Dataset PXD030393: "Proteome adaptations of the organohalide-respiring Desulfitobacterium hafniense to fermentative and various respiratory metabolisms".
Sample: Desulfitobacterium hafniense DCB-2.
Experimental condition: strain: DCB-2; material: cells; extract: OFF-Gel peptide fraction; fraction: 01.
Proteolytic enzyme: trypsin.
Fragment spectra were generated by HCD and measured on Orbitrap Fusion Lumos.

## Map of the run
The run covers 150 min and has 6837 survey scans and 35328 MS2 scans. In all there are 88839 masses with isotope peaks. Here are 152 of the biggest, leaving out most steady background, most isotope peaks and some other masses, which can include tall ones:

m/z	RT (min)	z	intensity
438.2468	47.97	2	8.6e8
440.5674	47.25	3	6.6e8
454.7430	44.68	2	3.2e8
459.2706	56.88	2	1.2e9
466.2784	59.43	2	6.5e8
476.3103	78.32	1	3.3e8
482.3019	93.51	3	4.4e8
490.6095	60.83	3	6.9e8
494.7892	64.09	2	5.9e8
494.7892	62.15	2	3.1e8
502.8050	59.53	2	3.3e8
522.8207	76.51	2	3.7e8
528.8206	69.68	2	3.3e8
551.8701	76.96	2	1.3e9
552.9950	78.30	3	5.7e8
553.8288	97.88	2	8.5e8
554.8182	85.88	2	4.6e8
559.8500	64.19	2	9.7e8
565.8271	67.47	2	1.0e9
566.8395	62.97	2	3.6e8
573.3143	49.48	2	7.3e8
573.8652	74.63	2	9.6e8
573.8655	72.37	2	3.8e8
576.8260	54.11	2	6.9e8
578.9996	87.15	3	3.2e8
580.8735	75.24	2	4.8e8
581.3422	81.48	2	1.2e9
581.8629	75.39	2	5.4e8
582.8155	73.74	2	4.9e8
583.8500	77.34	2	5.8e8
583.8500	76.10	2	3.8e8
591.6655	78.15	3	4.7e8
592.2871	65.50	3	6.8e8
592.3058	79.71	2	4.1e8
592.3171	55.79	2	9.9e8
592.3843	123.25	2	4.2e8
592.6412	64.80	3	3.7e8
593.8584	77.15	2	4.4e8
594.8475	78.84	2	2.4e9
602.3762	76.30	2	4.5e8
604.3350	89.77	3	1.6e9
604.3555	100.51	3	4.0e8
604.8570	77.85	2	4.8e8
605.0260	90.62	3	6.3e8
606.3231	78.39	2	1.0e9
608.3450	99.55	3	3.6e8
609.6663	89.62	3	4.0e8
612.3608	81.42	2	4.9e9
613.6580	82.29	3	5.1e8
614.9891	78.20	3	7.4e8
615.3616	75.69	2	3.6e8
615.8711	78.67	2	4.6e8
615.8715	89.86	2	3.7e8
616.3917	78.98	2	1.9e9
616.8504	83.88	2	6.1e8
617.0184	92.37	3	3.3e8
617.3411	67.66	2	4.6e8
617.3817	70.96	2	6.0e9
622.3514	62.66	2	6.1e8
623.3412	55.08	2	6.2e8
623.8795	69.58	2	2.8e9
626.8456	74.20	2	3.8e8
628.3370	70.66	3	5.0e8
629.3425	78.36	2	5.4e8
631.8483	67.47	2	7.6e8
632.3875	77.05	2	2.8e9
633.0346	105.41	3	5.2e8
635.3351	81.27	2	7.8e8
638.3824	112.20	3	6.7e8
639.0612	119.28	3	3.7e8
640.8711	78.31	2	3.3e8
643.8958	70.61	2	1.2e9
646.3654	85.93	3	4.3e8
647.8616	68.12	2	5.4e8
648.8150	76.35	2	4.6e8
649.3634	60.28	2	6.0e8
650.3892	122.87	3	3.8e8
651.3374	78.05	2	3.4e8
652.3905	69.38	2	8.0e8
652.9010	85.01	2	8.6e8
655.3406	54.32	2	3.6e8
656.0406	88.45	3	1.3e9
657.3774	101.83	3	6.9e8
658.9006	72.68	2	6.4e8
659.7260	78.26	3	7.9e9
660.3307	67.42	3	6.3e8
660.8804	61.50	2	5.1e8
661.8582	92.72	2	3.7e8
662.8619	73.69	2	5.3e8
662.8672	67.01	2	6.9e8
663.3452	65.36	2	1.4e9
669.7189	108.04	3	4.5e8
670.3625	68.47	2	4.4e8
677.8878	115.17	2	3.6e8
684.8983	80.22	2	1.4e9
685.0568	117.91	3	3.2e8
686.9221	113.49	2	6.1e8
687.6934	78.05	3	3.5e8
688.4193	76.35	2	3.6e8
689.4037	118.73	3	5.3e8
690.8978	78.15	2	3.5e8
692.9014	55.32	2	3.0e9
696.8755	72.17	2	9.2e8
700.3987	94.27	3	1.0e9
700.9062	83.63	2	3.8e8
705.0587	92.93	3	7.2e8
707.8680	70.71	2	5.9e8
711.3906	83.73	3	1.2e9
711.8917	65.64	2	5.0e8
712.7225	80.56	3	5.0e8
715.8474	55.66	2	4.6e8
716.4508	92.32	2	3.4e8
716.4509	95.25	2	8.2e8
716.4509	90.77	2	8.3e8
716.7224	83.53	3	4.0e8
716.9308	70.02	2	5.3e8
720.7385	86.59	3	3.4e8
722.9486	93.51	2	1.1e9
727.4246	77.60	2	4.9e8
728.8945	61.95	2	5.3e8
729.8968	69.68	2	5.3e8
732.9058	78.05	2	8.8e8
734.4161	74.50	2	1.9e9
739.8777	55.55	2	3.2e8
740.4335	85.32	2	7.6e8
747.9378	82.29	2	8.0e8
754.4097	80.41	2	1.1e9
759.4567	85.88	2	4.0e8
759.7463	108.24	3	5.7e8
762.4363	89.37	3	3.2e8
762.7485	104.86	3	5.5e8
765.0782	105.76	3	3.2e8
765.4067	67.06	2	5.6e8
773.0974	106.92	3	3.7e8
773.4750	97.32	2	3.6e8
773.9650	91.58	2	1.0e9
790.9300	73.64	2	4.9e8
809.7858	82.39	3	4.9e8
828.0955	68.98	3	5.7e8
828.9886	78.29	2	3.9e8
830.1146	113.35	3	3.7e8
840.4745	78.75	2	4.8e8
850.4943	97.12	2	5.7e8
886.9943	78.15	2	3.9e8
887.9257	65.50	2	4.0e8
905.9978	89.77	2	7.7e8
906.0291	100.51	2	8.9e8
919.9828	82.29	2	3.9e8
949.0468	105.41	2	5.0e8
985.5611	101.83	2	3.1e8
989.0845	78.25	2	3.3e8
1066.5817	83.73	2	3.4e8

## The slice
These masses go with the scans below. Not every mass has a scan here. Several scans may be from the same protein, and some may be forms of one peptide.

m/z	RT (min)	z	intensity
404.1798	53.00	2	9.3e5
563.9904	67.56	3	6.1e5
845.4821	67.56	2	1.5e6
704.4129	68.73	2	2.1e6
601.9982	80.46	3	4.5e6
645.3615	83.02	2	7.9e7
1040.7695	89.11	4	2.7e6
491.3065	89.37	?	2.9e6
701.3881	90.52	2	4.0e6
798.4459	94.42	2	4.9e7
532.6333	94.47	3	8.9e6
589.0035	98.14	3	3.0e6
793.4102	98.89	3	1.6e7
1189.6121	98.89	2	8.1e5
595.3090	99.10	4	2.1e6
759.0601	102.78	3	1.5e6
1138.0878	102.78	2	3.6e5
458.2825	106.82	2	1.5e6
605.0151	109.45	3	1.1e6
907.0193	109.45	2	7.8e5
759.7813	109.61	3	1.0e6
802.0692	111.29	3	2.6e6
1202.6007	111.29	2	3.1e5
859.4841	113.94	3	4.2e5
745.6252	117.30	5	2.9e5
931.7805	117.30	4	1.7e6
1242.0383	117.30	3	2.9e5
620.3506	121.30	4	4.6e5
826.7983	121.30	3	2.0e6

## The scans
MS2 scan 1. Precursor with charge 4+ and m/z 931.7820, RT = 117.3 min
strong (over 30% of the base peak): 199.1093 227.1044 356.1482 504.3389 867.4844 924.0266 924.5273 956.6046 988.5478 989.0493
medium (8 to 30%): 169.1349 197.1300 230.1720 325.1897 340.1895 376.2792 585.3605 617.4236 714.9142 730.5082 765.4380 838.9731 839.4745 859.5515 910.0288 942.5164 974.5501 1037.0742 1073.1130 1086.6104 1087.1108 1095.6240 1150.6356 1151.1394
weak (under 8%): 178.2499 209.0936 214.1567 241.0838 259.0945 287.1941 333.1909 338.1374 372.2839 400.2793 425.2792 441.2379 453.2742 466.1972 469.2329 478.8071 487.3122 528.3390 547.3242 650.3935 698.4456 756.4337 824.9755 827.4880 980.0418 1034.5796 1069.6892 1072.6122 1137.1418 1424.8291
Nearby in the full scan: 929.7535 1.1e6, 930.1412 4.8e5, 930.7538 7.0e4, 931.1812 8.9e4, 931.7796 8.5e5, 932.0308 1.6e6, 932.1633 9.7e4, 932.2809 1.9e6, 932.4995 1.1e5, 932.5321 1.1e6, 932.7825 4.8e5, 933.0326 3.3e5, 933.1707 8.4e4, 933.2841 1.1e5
What each peak is: 169.1349 -> int PV-CO; 197.1300 -> int PV; 199.1093 -> int EP-CO; 209.0936 -> int EP-H2O; 227.1044 -> int EP; 230.1720 -> whole tag; 241.0838 -> int EE-H2O; 259.0945 -> int EE; 287.1941 -> b1; 325.1897 -> int PVQ; 338.1374 -> int PEE-H2O; 340.1895 -> int LEP; 356.1482 -> int PEE; 372.2839 -> a2; 376.2792 -> y1; 400.2793 -> b2; 453.2742 -> int IPEL; 469.2329 -> int PEEI; 478.8071 -> y6²⁺; 487.3122 -> y2-NH3; 504.3389 -> y2; 528.3390 -> b3; 585.3605 -> b4; 617.4236 -> y3; 650.3935 -> b8²⁺; 698.4456 -> b5; 714.9142 -> b9²⁺; 730.5082 -> y4; 756.4337 -> b10-H2O²⁺; 765.4380 -> b10²⁺; 827.4880 -> b6; 838.9731 -> b11²⁺; 839.4745 -> b11²⁺ 13C; 859.5515 -> y5; 867.4844 -> b12²⁺; 924.0266 -> b13²⁺; 924.5273 -> b13²⁺ 13C; 942.5164 -> b7; 956.6046 -> y6; 980.0418 -> b14-NH3²⁺; 988.5478 -> b14²⁺; 989.0493 -> b14²⁺ 13C; 1037.0742 -> b15²⁺; 1069.6892 -> y7; 1086.6104 -> b16²⁺; 1087.1108 -> b16²⁺ 13C; 1150.6356 -> b17²⁺; 1151.1394 -> b17²⁺ 13C; 1424.8291 -> y10
ID: [TMT6plex]-GLQGLEDK[TMT6plex]ETFGLEPVQPEEIPELIQK[TMT6plex]
Probability correct: 0.99

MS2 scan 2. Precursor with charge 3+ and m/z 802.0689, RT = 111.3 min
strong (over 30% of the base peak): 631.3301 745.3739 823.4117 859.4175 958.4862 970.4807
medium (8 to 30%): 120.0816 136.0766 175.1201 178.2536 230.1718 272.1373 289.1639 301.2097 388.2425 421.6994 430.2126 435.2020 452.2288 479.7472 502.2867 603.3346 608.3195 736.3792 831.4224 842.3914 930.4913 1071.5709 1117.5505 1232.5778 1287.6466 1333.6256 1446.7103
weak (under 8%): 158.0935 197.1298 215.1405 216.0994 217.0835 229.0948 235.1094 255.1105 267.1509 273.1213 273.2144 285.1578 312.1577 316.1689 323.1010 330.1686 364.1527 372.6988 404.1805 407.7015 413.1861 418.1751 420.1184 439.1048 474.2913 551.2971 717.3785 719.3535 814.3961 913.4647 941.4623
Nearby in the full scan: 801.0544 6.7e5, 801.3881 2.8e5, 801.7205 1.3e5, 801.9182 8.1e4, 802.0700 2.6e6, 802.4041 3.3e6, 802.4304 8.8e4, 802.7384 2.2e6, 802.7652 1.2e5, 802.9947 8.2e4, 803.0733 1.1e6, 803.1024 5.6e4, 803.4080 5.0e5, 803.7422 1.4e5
What each peak is: 120.0816 -> imm F; 136.0766 -> imm Y; 158.0935 -> y1-NH3; 175.1201 -> y1; 197.1298 -> int LT-H2O; 215.1405 -> int LT; 216.0994 -> int SQ; 217.0835 -> int TD; 229.0948 -> int NN; 230.1718 -> whole tag; 235.1094 -> int FS; 255.1105 -> int SQG-H2O; 272.1373 -> y2-NH3; 273.1213 -> int SQG; 273.2144 -> a1; 285.1578 -> int QGV; 289.1639 -> y2; 301.2097 -> b1; 312.1577 -> int LTD-H2O; 330.1686 -> int LTD; 364.1527 -> int TDF; 388.2425 -> b2; 435.2020 -> y3-NH3; 452.2288 -> y3; 474.2913 -> a3; 502.2867 -> b3; 551.2971 -> y4; 603.3346 -> a4; 608.3195 -> y5; 631.3301 -> b4; 717.3785 -> a5; 719.3535 -> y6-NH3; 736.3792 -> y6; 745.3739 -> b5; 823.4117 -> y7; 831.4224 -> a6; 842.3914 -> b6-NH3; 859.4175 -> b6; 930.4913 -> a7; 941.4623 -> b7-NH3; 958.4862 -> b7; 970.4807 -> y8; 1071.5709 -> b8; 1117.5505 -> y9; 1232.5778 -> y10; 1287.6466 -> b10; 1333.6256 -> y11; 1446.7103 -> y12
ID: [TMT6plex]-ASNENNVLTDFFSQGVYNR
Probability correct: 0.99

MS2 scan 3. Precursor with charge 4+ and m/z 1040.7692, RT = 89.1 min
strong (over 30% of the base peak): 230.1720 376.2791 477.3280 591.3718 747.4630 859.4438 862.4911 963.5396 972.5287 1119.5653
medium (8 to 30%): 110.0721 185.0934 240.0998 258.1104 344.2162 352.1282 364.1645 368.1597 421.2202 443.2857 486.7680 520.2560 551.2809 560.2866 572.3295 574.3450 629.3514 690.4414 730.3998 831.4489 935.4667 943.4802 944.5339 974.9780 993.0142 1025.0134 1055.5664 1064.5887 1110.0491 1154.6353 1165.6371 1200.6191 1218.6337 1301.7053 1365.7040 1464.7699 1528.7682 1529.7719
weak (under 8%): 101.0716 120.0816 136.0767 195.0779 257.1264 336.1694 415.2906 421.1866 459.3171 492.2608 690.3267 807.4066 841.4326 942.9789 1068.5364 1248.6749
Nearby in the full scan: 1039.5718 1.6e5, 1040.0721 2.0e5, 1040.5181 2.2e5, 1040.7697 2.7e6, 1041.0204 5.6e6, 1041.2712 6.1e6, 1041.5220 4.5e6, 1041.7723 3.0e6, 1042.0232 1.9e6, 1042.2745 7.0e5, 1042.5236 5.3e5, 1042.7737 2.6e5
What each peak is: 101.0716 -> imm Q; 110.0721 -> imm H; 120.0816 -> imm F; 136.0767 -> imm Y; 230.1720 -> whole tag; 240.0998 -> int QE-H2O; 257.1264 -> int QQ; 258.1104 -> int QE; 344.2162 -> b1; 364.1645 -> int PEH; 376.2791 -> y1; 415.2906 -> a2; 421.1866 -> int PEHG; 443.2857 -> b2; 459.3171 -> y2-H2O; 477.3280 -> y2; 520.2560 -> int PEHGV; 572.3295 -> b3; 574.3450 -> y3-NH3; 591.3718 -> y3; 629.3514 -> b4; 690.4414 -> y4; 730.3998 -> b5; 747.4630 -> y5; 831.4489 -> a6; 841.4326 -> b6-H2O; 859.4438 -> b6; 862.4911 -> y6; 944.5339 -> a7; 963.5396 -> y7; 972.5287 -> b7; 974.9780 -> b15²⁺; 1055.5664 -> b8-CH4SO; 1064.5887 -> y8; 1110.0491 -> b18-NH3²⁺; 1119.5653 -> b8; 1154.6353 -> b9-CH4SO; 1165.6371 -> y9; 1200.6191 -> b9-H2O; 1218.6337 -> b9; 1248.6749 -> y10-CH4SO; 1301.7053 -> b10-CH4SO; 1365.7040 -> b10; 1464.7699 -> b11-CH4SO; 1528.7682 -> b11; 1529.7719 -> b11 13C
ID: [TMT6plex]-NVEGTEIM[Oxidation]VFYPEHGVSTVQEQQM[Oxidation]TTTDGVNTK[TMT6plex]
Probability correct: 0.99

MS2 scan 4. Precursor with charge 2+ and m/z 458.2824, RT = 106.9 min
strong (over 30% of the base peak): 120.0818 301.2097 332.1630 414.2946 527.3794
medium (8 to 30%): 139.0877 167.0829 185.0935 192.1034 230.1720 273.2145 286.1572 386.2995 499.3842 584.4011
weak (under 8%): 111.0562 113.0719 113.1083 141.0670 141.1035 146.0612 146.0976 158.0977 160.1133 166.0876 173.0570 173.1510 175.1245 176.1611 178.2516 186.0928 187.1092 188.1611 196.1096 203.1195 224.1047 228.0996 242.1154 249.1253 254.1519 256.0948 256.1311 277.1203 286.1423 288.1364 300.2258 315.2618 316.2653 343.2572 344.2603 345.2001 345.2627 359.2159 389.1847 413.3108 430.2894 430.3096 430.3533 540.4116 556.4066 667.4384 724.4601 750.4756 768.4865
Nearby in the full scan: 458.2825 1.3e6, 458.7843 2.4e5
What each peak is: -
ID: unidentified

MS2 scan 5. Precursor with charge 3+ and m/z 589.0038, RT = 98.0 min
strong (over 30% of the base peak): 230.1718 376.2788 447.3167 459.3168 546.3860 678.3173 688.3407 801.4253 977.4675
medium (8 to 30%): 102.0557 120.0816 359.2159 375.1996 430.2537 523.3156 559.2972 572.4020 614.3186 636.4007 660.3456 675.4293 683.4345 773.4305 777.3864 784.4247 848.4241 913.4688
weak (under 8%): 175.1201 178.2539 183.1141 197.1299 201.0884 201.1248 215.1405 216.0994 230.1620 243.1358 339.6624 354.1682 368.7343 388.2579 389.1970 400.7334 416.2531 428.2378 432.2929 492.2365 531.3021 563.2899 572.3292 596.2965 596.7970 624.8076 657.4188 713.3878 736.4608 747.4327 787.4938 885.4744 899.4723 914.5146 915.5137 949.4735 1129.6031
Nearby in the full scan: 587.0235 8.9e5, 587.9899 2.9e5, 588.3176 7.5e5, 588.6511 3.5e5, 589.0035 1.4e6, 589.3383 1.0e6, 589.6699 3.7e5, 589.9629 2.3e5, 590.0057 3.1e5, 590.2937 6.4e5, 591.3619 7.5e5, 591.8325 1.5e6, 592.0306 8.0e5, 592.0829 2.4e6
What each peak is: 102.0557 -> imm E; 230.1718 -> whole tag; 376.2788 -> y1; 388.2579 -> a1; 416.2531 -> b1; 447.3167 -> y2; 546.3860 -> y3; 563.2899 -> b2; 614.3186 -> b3-CH4SO; 657.4188 -> y4-H2O; 675.4293 -> y4; 678.3173 -> b3; 713.3878 -> b4-CH4SO; 777.3864 -> b4; 784.4247 -> b5-CH4SO; 848.4241 -> b5; 913.4688 -> b6-CH4SO; 949.4735 -> a6; 977.4675 -> b6
ID: [TMT6plex]-WM[Oxidation]DVAEIEVAK[TMT6plex]
Probability correct: 0.90

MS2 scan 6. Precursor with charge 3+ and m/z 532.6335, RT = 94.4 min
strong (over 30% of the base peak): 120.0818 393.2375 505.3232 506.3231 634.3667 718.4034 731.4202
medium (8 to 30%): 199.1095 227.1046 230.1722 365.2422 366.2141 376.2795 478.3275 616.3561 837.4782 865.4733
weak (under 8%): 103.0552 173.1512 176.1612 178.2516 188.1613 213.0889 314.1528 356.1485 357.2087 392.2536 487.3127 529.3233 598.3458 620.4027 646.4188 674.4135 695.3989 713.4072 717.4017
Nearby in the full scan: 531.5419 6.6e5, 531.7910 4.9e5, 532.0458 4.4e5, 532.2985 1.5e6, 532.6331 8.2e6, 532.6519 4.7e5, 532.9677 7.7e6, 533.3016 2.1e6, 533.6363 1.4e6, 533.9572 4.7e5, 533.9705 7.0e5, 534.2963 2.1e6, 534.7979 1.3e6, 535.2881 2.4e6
What each peak is: 120.0818 -> imm F; 199.1095 -> int PE-CO; 213.0889 -> int PD; 227.1046 -> int PE; 230.1722 -> whole tag; 356.1485 -> int PEE; 357.2087 -> y4-H2O²⁺; 365.2422 -> a1; 366.2141 -> y4²⁺; 376.2795 -> y1; 393.2375 -> b1; 478.3275 -> a2; 487.3127 -> y2-H2O; 505.3232 -> y2; 506.3231 -> b2; 616.3561 -> y3-H2O; 634.3667 -> y3; 713.4072 -> y4-H2O; 718.4034 -> b4; 731.4202 -> y4; 837.4782 -> a5; 865.4733 -> b5
ID: [TMT6plex]-YLPDFPEEK[TMT6plex]
Probability correct: 0.99

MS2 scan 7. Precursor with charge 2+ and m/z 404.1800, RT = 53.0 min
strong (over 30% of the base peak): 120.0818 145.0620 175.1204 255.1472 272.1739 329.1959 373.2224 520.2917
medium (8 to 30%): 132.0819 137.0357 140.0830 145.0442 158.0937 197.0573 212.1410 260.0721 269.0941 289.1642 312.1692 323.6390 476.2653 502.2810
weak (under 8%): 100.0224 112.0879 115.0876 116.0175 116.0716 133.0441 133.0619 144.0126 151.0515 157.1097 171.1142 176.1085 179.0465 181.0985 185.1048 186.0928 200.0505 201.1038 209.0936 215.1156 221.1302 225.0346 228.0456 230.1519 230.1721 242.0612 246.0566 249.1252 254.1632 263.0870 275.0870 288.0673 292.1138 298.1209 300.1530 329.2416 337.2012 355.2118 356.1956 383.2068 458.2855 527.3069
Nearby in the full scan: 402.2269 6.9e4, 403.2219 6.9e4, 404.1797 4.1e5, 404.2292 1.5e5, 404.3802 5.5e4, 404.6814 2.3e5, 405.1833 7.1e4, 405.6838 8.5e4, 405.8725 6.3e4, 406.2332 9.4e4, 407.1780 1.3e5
What each peak is: -
ID: no reliable match

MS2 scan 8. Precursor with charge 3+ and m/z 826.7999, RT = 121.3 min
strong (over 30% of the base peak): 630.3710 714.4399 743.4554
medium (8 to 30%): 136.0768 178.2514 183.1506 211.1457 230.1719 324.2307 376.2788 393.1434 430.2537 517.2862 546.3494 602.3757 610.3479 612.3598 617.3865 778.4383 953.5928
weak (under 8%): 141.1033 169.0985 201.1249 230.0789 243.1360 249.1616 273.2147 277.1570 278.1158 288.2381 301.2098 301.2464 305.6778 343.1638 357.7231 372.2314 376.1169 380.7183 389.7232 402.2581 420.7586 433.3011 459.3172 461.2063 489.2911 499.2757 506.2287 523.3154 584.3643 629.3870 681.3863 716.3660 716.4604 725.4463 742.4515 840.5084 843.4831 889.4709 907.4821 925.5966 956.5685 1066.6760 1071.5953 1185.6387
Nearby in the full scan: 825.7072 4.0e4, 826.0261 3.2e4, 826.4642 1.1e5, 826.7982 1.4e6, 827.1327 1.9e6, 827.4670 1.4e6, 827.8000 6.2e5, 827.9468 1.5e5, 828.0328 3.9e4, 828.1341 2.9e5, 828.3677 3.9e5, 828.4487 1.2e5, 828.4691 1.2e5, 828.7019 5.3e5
What each peak is: 136.0768 -> imm Y; 141.1033 -> int PA-CO; 169.0985 -> int PA; 183.1506 -> int IP-CO; 201.1249 -> int SL; 211.1457 -> int IP; 230.0789 -> int ND; 230.1719 -> whole tag; 243.1360 -> int LE; 249.1616 -> int LY-CO; 273.2147 -> a1; 277.1570 -> int LY; 278.1158 -> int YN; 301.2098 -> b1; 305.6778 -> y3²⁺; 324.2307 -> int LIP; 343.1638 -> int NDL; 357.7231 -> y5-CH4SO²⁺; 376.2788 -> y1; 380.7183 -> y5-H2O²⁺; 389.7232 -> y5²⁺; 393.1434 -> int YND; 402.2581 -> a2; 430.2537 -> b2; 459.3172 -> y2-CH4SO; 489.2911 -> a3; 499.2757 -> b3-H2O; 506.2287 -> int LYND; 517.2862 -> b3; 523.3154 -> y2; 546.3494 -> y3-CH4SO; 602.3757 -> a4; 610.3479 -> y3; 612.3598 -> b4-H2O; 617.3865 -> y4-CH4SO; 630.3710 -> b4; 681.3863 -> y4; 714.4399 -> y5-CH4SO; 716.3660 -> int PLLYND; 725.4463 -> b5-H2O; 743.4554 -> b5; 778.4383 -> y5; 840.5084 -> b6; 843.4831 -> y6-CH4SO; 889.4709 -> y6-H2O; 907.4821 -> y6; 925.5966 -> a7; 953.5928 -> b7; 956.5685 -> y7-CH4SO; 1066.6760 -> b8; 1071.5953 -> y8-CH4SO; 1185.6387 -> y9-CH4SO
ID: [TMT6plex]-AESLIPLLYNDLEPASM[Oxidation]K[TMT6plex]
Probability correct: 0.99

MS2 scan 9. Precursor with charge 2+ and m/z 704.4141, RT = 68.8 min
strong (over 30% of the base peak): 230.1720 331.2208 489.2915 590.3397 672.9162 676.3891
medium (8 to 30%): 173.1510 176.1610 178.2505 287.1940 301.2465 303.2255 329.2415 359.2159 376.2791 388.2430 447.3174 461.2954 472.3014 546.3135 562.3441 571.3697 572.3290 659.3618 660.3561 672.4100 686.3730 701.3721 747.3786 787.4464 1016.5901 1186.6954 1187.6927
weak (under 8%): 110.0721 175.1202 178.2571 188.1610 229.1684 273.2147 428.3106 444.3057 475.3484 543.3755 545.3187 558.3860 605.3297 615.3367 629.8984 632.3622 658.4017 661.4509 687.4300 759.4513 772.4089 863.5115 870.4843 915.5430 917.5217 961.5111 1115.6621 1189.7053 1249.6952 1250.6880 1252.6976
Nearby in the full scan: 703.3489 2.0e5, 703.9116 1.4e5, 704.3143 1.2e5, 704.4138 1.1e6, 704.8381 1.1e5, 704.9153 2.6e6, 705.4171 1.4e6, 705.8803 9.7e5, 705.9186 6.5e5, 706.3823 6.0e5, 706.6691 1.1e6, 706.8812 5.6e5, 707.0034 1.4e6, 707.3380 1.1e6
What each peak is: 230.1720 -> whole tag; 303.2255 -> a1; 331.2208 -> b1; 376.2791 -> y1; 447.3174 -> y2; 543.3755 -> y3-NH3; 545.3187 -> b3; 661.4509 -> y4; 747.3786 -> b5; 759.4513 -> y5-NH3; 863.5115 -> y6; 961.5111 -> b7
ID: [TMT6plex]-TVDSDTLAK[TMT6plex]
Probability correct: 0.65
Competing matches: another sequence or form (confidence 0.35)

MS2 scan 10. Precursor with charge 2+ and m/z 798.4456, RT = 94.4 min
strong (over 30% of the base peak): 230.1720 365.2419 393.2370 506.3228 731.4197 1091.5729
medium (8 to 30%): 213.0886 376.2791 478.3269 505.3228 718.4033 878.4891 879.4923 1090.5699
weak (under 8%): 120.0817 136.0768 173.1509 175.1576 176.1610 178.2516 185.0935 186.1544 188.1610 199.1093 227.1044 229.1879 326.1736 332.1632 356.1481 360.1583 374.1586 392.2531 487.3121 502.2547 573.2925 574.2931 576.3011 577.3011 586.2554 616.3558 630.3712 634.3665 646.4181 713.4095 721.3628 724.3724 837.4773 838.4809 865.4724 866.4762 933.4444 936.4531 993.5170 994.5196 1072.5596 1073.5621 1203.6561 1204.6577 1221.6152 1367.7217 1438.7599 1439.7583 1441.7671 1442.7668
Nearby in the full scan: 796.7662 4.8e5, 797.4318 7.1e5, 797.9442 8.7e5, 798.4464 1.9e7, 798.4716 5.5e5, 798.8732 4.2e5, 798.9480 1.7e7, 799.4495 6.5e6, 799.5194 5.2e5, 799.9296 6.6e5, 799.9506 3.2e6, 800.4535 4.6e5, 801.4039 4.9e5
The same neutral mass as scan 6, at another charge and at about the same time. Shared peaks include scan 6's b1, b2, b4, b5, y1, y2, y3 and y4.
What each peak is: 120.0817 -> imm F; 136.0768 -> imm Y; 185.0935 -> int PD-CO; 199.1093 -> int PE-CO; 213.0886 -> int PD; 227.1044 -> int PE; 230.1720 -> whole tag; 326.1736 -> int LPD; 356.1481 -> int PEE; 360.1583 -> int PDF; 365.2419 -> a1; 376.2791 -> y1; 393.2370 -> b1; 478.3269 -> a2; 487.3121 -> y2-H2O; 505.3228 -> y2; 506.3228 -> b2; 586.2554 -> int PDFPE; 616.3558 -> y3-H2O; 634.3665 -> y3; 713.4095 -> y4-H2O; 718.4033 -> b4; 731.4197 -> y4; 837.4773 -> a5; 865.4724 -> b5; 878.4891 -> y5; 993.5170 -> y6; 1072.5596 -> y7-H2O; 1073.5621 -> b7-H2O; 1090.5699 -> y7; 1091.5729 -> b7; 1203.6561 -> y8
ID: [TMT6plex]-YLPDFPEEK[TMT6plex]
Probability correct: 0.99

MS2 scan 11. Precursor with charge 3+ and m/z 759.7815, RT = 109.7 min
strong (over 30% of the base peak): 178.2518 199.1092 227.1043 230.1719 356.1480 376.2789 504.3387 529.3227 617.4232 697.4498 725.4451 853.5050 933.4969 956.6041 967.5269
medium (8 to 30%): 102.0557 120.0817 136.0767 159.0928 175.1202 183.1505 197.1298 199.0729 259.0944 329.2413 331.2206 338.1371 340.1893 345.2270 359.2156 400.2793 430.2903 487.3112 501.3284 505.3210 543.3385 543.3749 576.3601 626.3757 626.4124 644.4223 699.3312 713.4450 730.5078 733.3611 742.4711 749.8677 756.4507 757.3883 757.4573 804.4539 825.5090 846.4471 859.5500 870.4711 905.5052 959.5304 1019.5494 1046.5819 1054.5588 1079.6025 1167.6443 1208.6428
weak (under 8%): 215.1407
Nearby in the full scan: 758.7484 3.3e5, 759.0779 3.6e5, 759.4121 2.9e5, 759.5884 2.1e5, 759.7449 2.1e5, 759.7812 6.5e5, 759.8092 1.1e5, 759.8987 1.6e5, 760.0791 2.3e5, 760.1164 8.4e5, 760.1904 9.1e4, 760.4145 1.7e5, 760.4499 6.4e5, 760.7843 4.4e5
Against scan 1, the neutral mass is about 1446.78 Da lighter. The peaks in common include scan 1's b2, y1, y2, y3, y4, y5 and y6.
What each peak is: 102.0557 -> imm E; 230.1719 -> whole tag; 338.1371 -> int PEE-H2O; 340.1893 -> int LEP; 356.1480 -> int PEE; 376.2789 -> y1; 400.2793 -> b2; 487.3112 -> y2-NH3; 501.3284 -> a3; 504.3387 -> y2; 529.3227 -> b3; 617.4232 -> y3; 626.3757 -> b4; 697.4498 -> a5; 725.4451 -> b5; 730.5078 -> y4; 825.5090 -> a6; 853.5050 -> b6; 859.5500 -> y5; 956.6041 -> y6; 1079.6025 -> b8; 1208.6428 -> b9
ID: [TMT6plex]-GLEPVQPEEIPELIQK[TMT6plex]
Probability correct: 0.99

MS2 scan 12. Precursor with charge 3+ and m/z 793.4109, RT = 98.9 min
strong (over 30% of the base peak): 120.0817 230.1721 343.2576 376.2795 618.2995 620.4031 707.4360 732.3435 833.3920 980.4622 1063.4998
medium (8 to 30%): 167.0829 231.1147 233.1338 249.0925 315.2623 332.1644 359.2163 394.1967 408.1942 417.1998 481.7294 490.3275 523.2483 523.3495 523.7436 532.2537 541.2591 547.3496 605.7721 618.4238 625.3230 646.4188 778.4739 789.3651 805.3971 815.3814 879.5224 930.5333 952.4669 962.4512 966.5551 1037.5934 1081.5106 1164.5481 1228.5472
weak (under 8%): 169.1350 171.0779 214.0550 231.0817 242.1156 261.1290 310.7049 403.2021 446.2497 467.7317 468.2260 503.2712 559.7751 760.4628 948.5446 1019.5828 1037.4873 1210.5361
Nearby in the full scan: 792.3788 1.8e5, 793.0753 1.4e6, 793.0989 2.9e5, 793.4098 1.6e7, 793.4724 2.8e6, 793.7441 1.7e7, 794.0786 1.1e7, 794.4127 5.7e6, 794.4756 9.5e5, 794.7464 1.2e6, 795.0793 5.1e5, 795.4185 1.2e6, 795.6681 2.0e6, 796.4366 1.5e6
What each peak is: 120.0817 -> imm F; 230.1721 -> whole tag; 231.0817 -> int TM[Oxidation]-H2O; 233.1338 -> int M[Oxidation]I-CO; 249.0925 -> int TM[Oxidation]; 261.1290 -> int M[Oxidation]I; 310.7049 -> y3²⁺; 332.1644 -> int M[Oxidation]IA; 359.2163 -> b1; 376.2795 -> y1; 403.2021 -> int ASPF; 446.2497 -> b2; 503.2712 -> b3; 523.3495 -> y2; 618.2995 -> b4; 620.4031 -> y3; 707.4360 -> y4; 732.3435 -> b5; 760.4628 -> y5-H2O; 778.4739 -> y5; 805.3971 -> a6; 815.3814 -> b6-H2O; 833.3920 -> b6; 879.5224 -> y6; 948.5446 -> y7-H2O; 952.4669 -> a7; 962.4512 -> b7-H2O; 966.5551 -> y7; 980.4622 -> b7; 1019.5828 -> y8-H2O; 1037.5934 -> y8; 1063.4998 -> b8-H2O; 1081.5106 -> b8; 1164.5481 -> b9-CH4SO; 1210.5361 -> b9-H2O; 1228.5472 -> b9
ID: [TMT6plex]-ESGDNTFTM[Oxidation]IASTASPFK[TMT6plex]
Probability correct: 0.99

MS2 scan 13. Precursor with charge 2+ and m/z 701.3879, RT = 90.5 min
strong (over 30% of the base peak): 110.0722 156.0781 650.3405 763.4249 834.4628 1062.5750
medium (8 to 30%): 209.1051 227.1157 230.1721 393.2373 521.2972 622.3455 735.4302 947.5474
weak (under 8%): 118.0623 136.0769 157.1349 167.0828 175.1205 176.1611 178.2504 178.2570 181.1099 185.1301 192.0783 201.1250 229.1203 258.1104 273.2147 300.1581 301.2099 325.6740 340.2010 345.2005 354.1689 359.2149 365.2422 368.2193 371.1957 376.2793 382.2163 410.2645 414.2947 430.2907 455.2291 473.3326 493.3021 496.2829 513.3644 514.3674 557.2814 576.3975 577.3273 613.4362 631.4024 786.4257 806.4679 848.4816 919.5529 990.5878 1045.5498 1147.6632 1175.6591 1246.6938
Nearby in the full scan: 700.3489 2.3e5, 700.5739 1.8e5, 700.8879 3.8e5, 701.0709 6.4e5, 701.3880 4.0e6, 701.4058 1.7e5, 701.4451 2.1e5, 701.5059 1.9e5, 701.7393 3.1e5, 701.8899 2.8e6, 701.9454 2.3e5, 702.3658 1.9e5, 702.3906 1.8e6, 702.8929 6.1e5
What each peak is: 110.0722 -> imm H; 136.0769 -> imm Y; 156.0781 -> y1; 157.1349 -> int IA-CO; 185.1301 -> int IA; 201.1250 -> int ID-CO; 209.1051 -> y2-H2O; 227.1157 -> y2; 229.1203 -> int ID; 230.1721 -> whole tag; 258.1104 -> int QE; 300.1581 -> int AID; 340.2010 -> y3; 365.2422 -> a1; 371.1957 -> int QEI; 393.2373 -> b1; 455.2291 -> y4; 493.3021 -> a2; 521.2972 -> b2; 622.3455 -> a3; 650.3405 -> b3; 735.4302 -> a4; 763.4249 -> b4; 806.4679 -> a5; 834.4628 -> b5; 919.5529 -> a6; 947.5474 -> b6; 1045.5498 -> b7-NH3; 1062.5750 -> b7; 1147.6632 -> a8; 1175.6591 -> b8; 1246.6938 -> b9
ID: [TMT6plex]-YQEIAIDIAH
Probability correct: 0.99

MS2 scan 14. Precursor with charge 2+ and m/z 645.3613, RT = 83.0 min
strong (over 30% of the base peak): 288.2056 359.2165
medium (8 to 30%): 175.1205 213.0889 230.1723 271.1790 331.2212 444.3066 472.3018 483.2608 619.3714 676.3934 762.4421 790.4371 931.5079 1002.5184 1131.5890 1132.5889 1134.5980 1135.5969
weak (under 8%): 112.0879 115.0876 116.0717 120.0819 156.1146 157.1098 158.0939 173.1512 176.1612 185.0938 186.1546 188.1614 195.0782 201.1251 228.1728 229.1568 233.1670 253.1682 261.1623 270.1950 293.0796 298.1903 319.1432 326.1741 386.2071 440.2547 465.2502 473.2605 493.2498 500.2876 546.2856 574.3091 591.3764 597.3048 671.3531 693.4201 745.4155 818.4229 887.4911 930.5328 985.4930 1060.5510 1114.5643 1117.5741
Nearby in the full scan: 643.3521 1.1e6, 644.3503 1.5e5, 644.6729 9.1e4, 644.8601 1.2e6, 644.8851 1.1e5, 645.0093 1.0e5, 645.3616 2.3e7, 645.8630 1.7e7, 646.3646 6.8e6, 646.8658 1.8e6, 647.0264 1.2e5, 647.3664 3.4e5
What each peak is: 112.0879 -> imm R-NH3; 120.0819 -> imm F; 157.1098 -> y1-H2O; 158.0939 -> y1-NH3; 175.1205 -> y1; 185.0938 -> int PD-CO; 213.0889 -> int PD; 230.1723 -> whole tag; 233.1670 -> int IF-CO; 261.1623 -> int IF; 270.1950 -> y2-H2O; 271.1790 -> y2-NH3; 288.2056 -> y2; 319.1432 -> int FGN; 326.1741 -> int PDL; 331.2212 -> a1; 359.2165 -> b1; 386.2071 -> y3-NH3; 444.3066 -> a2; 472.3018 -> b2; 483.2608 -> y4-NH3; 500.2876 -> y4; 591.3764 -> a3; 597.3048 -> y5-NH3; 619.3714 -> b3; 671.3531 -> y6; 676.3934 -> b4; 762.4421 -> a5; 790.4371 -> b5; 818.4229 -> y7; 887.4911 -> b6; 931.5079 -> y8; 985.4930 -> b7-NH3; 1002.5184 -> b7
ID: [TMT6plex]-EIFGNPDLR
Probability correct: 0.99

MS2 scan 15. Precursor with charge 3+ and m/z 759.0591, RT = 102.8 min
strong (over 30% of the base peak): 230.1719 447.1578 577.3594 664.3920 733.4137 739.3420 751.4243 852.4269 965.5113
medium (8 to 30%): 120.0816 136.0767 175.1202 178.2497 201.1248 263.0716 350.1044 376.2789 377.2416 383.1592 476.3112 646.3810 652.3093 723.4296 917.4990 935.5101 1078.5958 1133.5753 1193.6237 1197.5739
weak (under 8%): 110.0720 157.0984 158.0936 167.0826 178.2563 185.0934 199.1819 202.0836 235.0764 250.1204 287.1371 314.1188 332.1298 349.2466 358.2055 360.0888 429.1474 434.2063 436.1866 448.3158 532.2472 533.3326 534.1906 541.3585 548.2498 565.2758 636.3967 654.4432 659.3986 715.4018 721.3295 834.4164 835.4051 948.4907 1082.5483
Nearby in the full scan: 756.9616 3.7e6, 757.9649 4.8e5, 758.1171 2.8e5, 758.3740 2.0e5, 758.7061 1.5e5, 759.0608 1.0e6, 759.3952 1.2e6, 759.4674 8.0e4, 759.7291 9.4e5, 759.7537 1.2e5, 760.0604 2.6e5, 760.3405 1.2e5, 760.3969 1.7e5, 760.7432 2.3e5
What each peak is: 120.0816 -> imm F; 157.0984 -> int SP-CO; 158.0936 -> y1-NH3; 167.0826 -> int SP-H2O; 175.1202 -> y1; 185.0934 -> int SP; 201.1248 -> int VT; 202.0836 -> int SN; 230.1719 -> whole tag; 235.0764 -> int SM[Oxidation]; 263.0716 -> int M[Oxidation]D; 287.1371 -> y2-NH3; 314.1188 -> int PSM[Oxidation]-H2O; 332.1298 -> int PSM[Oxidation]; 349.2466 -> a1; 350.1044 -> int SM[Oxidation]D; 377.2416 -> b1; 434.2063 -> y3-NH3; 436.1866 -> int SSNF; 447.1578 -> int PSM[Oxidation]D; 448.3158 -> a2; 476.3112 -> b2; 548.2498 -> y4-NH3; 565.2758 -> y4; 577.3594 -> b3; 636.3967 -> a4; 646.3810 -> b4-H2O; 652.3093 -> y5; 664.3920 -> b4; 721.3295 -> y6-H2O; 723.4296 -> a5; 733.4137 -> b5-H2O; 739.3420 -> y6; 751.4243 -> b5; 834.4164 -> y7-H2O; 835.4051 -> y7-NH3; 852.4269 -> y7; 917.4990 -> b7-H2O; 935.5101 -> b7; 948.4907 -> y8-NH3; 965.5113 -> y8; 1078.5958 -> y9; 1082.5483 -> b8; 1133.5753 -> b9-CH4SO; 1193.6237 -> y10; 1197.5739 -> b9
ID: [TMT6plex]-FVTSSPSM[Oxidation]DILISSNFER
Probability correct: 0.99

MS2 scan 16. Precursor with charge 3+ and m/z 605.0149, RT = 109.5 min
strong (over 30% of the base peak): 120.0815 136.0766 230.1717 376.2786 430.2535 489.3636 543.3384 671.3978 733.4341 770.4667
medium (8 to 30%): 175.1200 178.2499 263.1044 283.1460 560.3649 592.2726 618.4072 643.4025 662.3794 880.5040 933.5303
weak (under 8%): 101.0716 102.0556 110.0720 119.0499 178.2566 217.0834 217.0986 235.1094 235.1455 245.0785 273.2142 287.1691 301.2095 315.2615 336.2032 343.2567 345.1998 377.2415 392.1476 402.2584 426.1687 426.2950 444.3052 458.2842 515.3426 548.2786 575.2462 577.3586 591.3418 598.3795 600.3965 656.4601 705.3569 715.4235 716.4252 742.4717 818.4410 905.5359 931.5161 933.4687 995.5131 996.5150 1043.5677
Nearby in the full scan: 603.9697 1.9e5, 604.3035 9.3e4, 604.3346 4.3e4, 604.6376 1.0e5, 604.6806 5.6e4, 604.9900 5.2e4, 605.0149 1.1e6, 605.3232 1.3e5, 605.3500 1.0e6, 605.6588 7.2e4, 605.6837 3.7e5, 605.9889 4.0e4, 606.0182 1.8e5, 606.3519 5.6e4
What each peak is: 101.0716 -> imm Q; 102.0556 -> imm E; 120.0815 -> imm F; 136.0766 -> imm Y; 217.0834 -> int DE-CO; 230.1717 -> whole tag; 235.1094 -> int FD-CO; 245.0785 -> int DE; 263.1044 -> int FD; 273.2142 -> a1; 301.2095 -> b1; 376.2786 -> y1; 392.1476 -> int FDE; 402.2584 -> a2; 426.1687 -> int YFD; 430.2535 -> b2; 489.3636 -> y2; 515.3426 -> a3; 543.3384 -> b3; 600.3965 -> y3-H2O; 618.4072 -> y3; 643.4025 -> a4; 671.3978 -> b4; 715.4235 -> y4-H2O; 733.4341 -> y4; 742.4717 -> a5; 770.4667 -> b5; 880.5040 -> y5; 905.5359 -> a6; 933.5303 -> b6; 1043.5677 -> y6
ID: [TMT6plex]-AEIQVYFDELK[TMT6plex]
Probability correct: 0.99

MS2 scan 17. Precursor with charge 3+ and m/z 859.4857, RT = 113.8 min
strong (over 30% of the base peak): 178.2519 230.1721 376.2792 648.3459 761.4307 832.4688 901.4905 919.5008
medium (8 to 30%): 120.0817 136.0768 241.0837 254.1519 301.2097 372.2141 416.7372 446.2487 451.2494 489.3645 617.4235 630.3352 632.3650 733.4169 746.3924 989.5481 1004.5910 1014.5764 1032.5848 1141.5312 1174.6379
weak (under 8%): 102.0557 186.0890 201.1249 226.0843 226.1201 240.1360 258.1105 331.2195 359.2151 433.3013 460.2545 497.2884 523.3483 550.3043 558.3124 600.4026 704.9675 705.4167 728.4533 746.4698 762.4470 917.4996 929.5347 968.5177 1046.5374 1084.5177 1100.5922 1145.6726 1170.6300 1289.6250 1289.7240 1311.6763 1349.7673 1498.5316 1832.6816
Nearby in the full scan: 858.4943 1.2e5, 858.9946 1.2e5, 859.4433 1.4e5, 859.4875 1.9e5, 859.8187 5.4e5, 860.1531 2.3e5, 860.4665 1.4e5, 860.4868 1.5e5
What each peak is: -
ID: unknown

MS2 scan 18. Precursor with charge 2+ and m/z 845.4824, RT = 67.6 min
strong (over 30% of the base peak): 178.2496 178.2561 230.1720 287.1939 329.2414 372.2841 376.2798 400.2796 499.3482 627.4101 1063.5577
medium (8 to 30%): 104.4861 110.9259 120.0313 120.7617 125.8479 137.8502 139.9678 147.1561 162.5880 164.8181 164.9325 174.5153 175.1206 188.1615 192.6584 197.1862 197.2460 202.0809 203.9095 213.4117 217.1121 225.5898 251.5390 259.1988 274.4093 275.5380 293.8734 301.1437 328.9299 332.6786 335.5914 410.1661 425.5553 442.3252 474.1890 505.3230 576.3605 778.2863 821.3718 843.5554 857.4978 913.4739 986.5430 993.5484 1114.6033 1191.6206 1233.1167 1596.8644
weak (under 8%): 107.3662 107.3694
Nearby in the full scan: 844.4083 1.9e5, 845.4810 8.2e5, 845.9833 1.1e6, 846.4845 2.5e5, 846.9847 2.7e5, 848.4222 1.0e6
What each peak is: 230.1720 -> whole tag; 259.1988 -> a1; 287.1939 -> b1; 372.2841 -> a2; 376.2798 -> y1; 400.2796 -> b2; 499.3482 -> b3; 505.3230 -> y2; 576.3605 -> y3; 627.4101 -> b4; 857.4978 -> b6; 986.5430 -> b7; 1063.5577 -> y7; 1114.6033 -> b8; 1191.6206 -> y8
ID: [TMT6plex]-GIVQTEEQAEK[TMT6plex]
Probability correct: 0.99

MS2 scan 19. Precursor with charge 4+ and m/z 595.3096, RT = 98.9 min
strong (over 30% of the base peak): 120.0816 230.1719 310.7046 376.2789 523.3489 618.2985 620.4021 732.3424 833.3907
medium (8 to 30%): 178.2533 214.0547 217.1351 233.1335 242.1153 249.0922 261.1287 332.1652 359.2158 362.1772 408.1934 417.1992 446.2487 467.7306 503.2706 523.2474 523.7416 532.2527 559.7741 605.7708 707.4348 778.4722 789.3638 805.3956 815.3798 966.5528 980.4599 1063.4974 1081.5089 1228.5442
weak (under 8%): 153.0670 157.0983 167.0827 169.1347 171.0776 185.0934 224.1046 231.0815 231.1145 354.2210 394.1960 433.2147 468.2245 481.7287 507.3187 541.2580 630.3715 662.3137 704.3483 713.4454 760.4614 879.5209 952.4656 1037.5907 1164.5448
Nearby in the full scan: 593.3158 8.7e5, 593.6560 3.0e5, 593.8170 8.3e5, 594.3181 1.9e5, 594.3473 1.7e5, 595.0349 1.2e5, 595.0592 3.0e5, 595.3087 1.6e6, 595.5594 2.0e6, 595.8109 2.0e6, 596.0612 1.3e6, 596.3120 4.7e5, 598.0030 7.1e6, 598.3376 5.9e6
Same neutral mass as scan 12, in a different charge state and at about the same time. The peaks in common include scan 12's y2, y3, y3²⁺, y4, y5, y6, y7 and y8.
What each peak is: 120.0816 -> imm F; 157.0983 -> int SP-CO; 167.0827 -> int SP-H2O; 185.0934 -> int SP; 230.1719 -> whole tag; 231.0815 -> int TM[Oxidation]-H2O; 233.1335 -> int M[Oxidation]I-CO; 249.0922 -> int TM[Oxidation]; 261.1287 -> int M[Oxidation]I; 310.7046 -> y3²⁺; 332.1652 -> int M[Oxidation]IA; 354.2210 -> y4²⁺; 359.2158 -> b1; 362.1772 -> int TM[Oxidation]I; 376.2789 -> y1; 433.2147 -> int TM[Oxidation]IA; 446.2487 -> b2; 503.2706 -> b3; 523.3489 -> y2; 618.2985 -> b4; 620.4021 -> y3; 704.3483 -> a5; 707.4348 -> y4; 732.3424 -> b5; 760.4614 -> y5-H2O; 778.4722 -> y5; 805.3956 -> a6; 815.3798 -> b6-H2O; 833.3907 -> b6; 879.5209 -> y6; 952.4656 -> a7; 966.5528 -> y7; 980.4599 -> b7; 1037.5907 -> y8; 1063.4974 -> b8-H2O; 1081.5089 -> b8; 1164.5448 -> b9-CH4SO; 1228.5442 -> b9
ID: [TMT6plex]-ESGDNTFTM[Oxidation]IASTASPFK[TMT6plex]
Probability correct: 0.99

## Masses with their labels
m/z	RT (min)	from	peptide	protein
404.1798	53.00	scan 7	unassigned	-
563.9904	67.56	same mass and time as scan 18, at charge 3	[TMT6plex]-GIVQTEEQAEK[TMT6plex]	ispE
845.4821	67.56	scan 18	[TMT6plex]-GIVQTEEQAEK[TMT6plex]	ispE
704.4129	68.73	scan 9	[TMT6plex]-TVDSDTLAK[TMT6plex] (uncertain)	Threonine synthase (B8G015), if the peptide is right
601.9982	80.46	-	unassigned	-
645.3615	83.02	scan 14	[TMT6plex]-EIFGNPDLR	Threonine synthase (B8G015)
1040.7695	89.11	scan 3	[TMT6plex]-NVEGTEIM[Oxidation]VFYPEHGVSTVQEQQM[Oxidation]TTTDGVNTK[TMT6plex]	Threonine synthase (B8G015)
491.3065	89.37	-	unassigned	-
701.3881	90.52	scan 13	[TMT6plex]-YQEIAIDIAH	Transcriptional regulator, GntR family (B8G276)
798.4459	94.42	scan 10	[TMT6plex]-YLPDFPEEK[TMT6plex]	Threonine synthase (B8G015)
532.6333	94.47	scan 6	[TMT6plex]-YLPDFPEEK[TMT6plex]	Threonine synthase (B8G015)
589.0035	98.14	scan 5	[TMT6plex]-WM[Oxidation]DVAEIEVAK[TMT6plex]	Transcriptional regulator, GntR family (B8G276)
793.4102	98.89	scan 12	[TMT6plex]-ESGDNTFTM[Oxidation]IASTASPFK[TMT6plex]	Threonine synthase (B8G015)
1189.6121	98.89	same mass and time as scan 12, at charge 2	[TMT6plex]-ESGDNTFTM[Oxidation]IASTASPFK[TMT6plex]	Threonine synthase (B8G015)
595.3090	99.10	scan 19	[TMT6plex]-ESGDNTFTM[Oxidation]IASTASPFK[TMT6plex]	Threonine synthase (B8G015)
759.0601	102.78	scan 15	[TMT6plex]-FVTSSPSM[Oxidation]DILISSNFER	Threonine synthase (B8G015)
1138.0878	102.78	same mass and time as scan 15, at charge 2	[TMT6plex]-FVTSSPSM[Oxidation]DILISSNFER	Threonine synthase (B8G015)
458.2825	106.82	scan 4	unassigned	-
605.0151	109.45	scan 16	[TMT6plex]-AEIQVYFDELK[TMT6plex]	Transcriptional regulator, GntR family (B8G276)
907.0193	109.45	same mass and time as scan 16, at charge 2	[TMT6plex]-AEIQVYFDELK[TMT6plex]	Transcriptional regulator, GntR family (B8G276)
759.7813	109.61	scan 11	[TMT6plex]-GLEPVQPEEIPELIQK[TMT6plex]	Threonine synthase (B8G015)
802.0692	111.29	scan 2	[TMT6plex]-ASNENNVLTDFFSQGVYNR	Threonine synthase (B8G015)
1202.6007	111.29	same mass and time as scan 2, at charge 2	[TMT6plex]-ASNENNVLTDFFSQGVYNR	Threonine synthase (B8G015)
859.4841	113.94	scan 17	unassigned	-
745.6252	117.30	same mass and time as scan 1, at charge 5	[TMT6plex]-GLQGLEDK[TMT6plex]ETFGLEPVQPEEIPELIQK[TMT6plex]	Threonine synthase (B8G015)
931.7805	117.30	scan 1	[TMT6plex]-GLQGLEDK[TMT6plex]ETFGLEPVQPEEIPELIQK[TMT6plex]	Threonine synthase (B8G015)
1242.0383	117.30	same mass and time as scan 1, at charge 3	[TMT6plex]-GLQGLEDK[TMT6plex]ETFGLEPVQPEEIPELIQK[TMT6plex]	Threonine synthase (B8G015)
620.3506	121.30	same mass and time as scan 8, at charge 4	[TMT6plex]-AESLIPLLYNDLEPASM[Oxidation]K[TMT6plex]	ispE
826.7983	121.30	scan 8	[TMT6plex]-AESLIPLLYNDLEPASM[Oxidation]K[TMT6plex]	ispE

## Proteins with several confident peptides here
- Scans 1, 2, 3, 6, 10, 11, 12, 14, 15 and 19: 8 peptides of Threonine synthase (Dhaf_3053, B8G015). These scans cover residues 59-67, 152-184, 201-209, 287-305, 310-327, 409-426 and 462-488 of its 494 residues. Scan 9 may belong here too.
- Scans 5, 13 and 16: 3 peptides of Transcriptional regulator, GntR family (Dhaf_1338, B8G276). These scans cover residues 7-16, 86-96 and 127-137 of its 201 residues.
- Scans 8 and 18: 2 peptides of 4-diphosphocytidyl-2-C-methyl-D-erythritol kinase (ispE, B8FY51). These scans cover residues 206-223 and 255-265 of its 290 residues.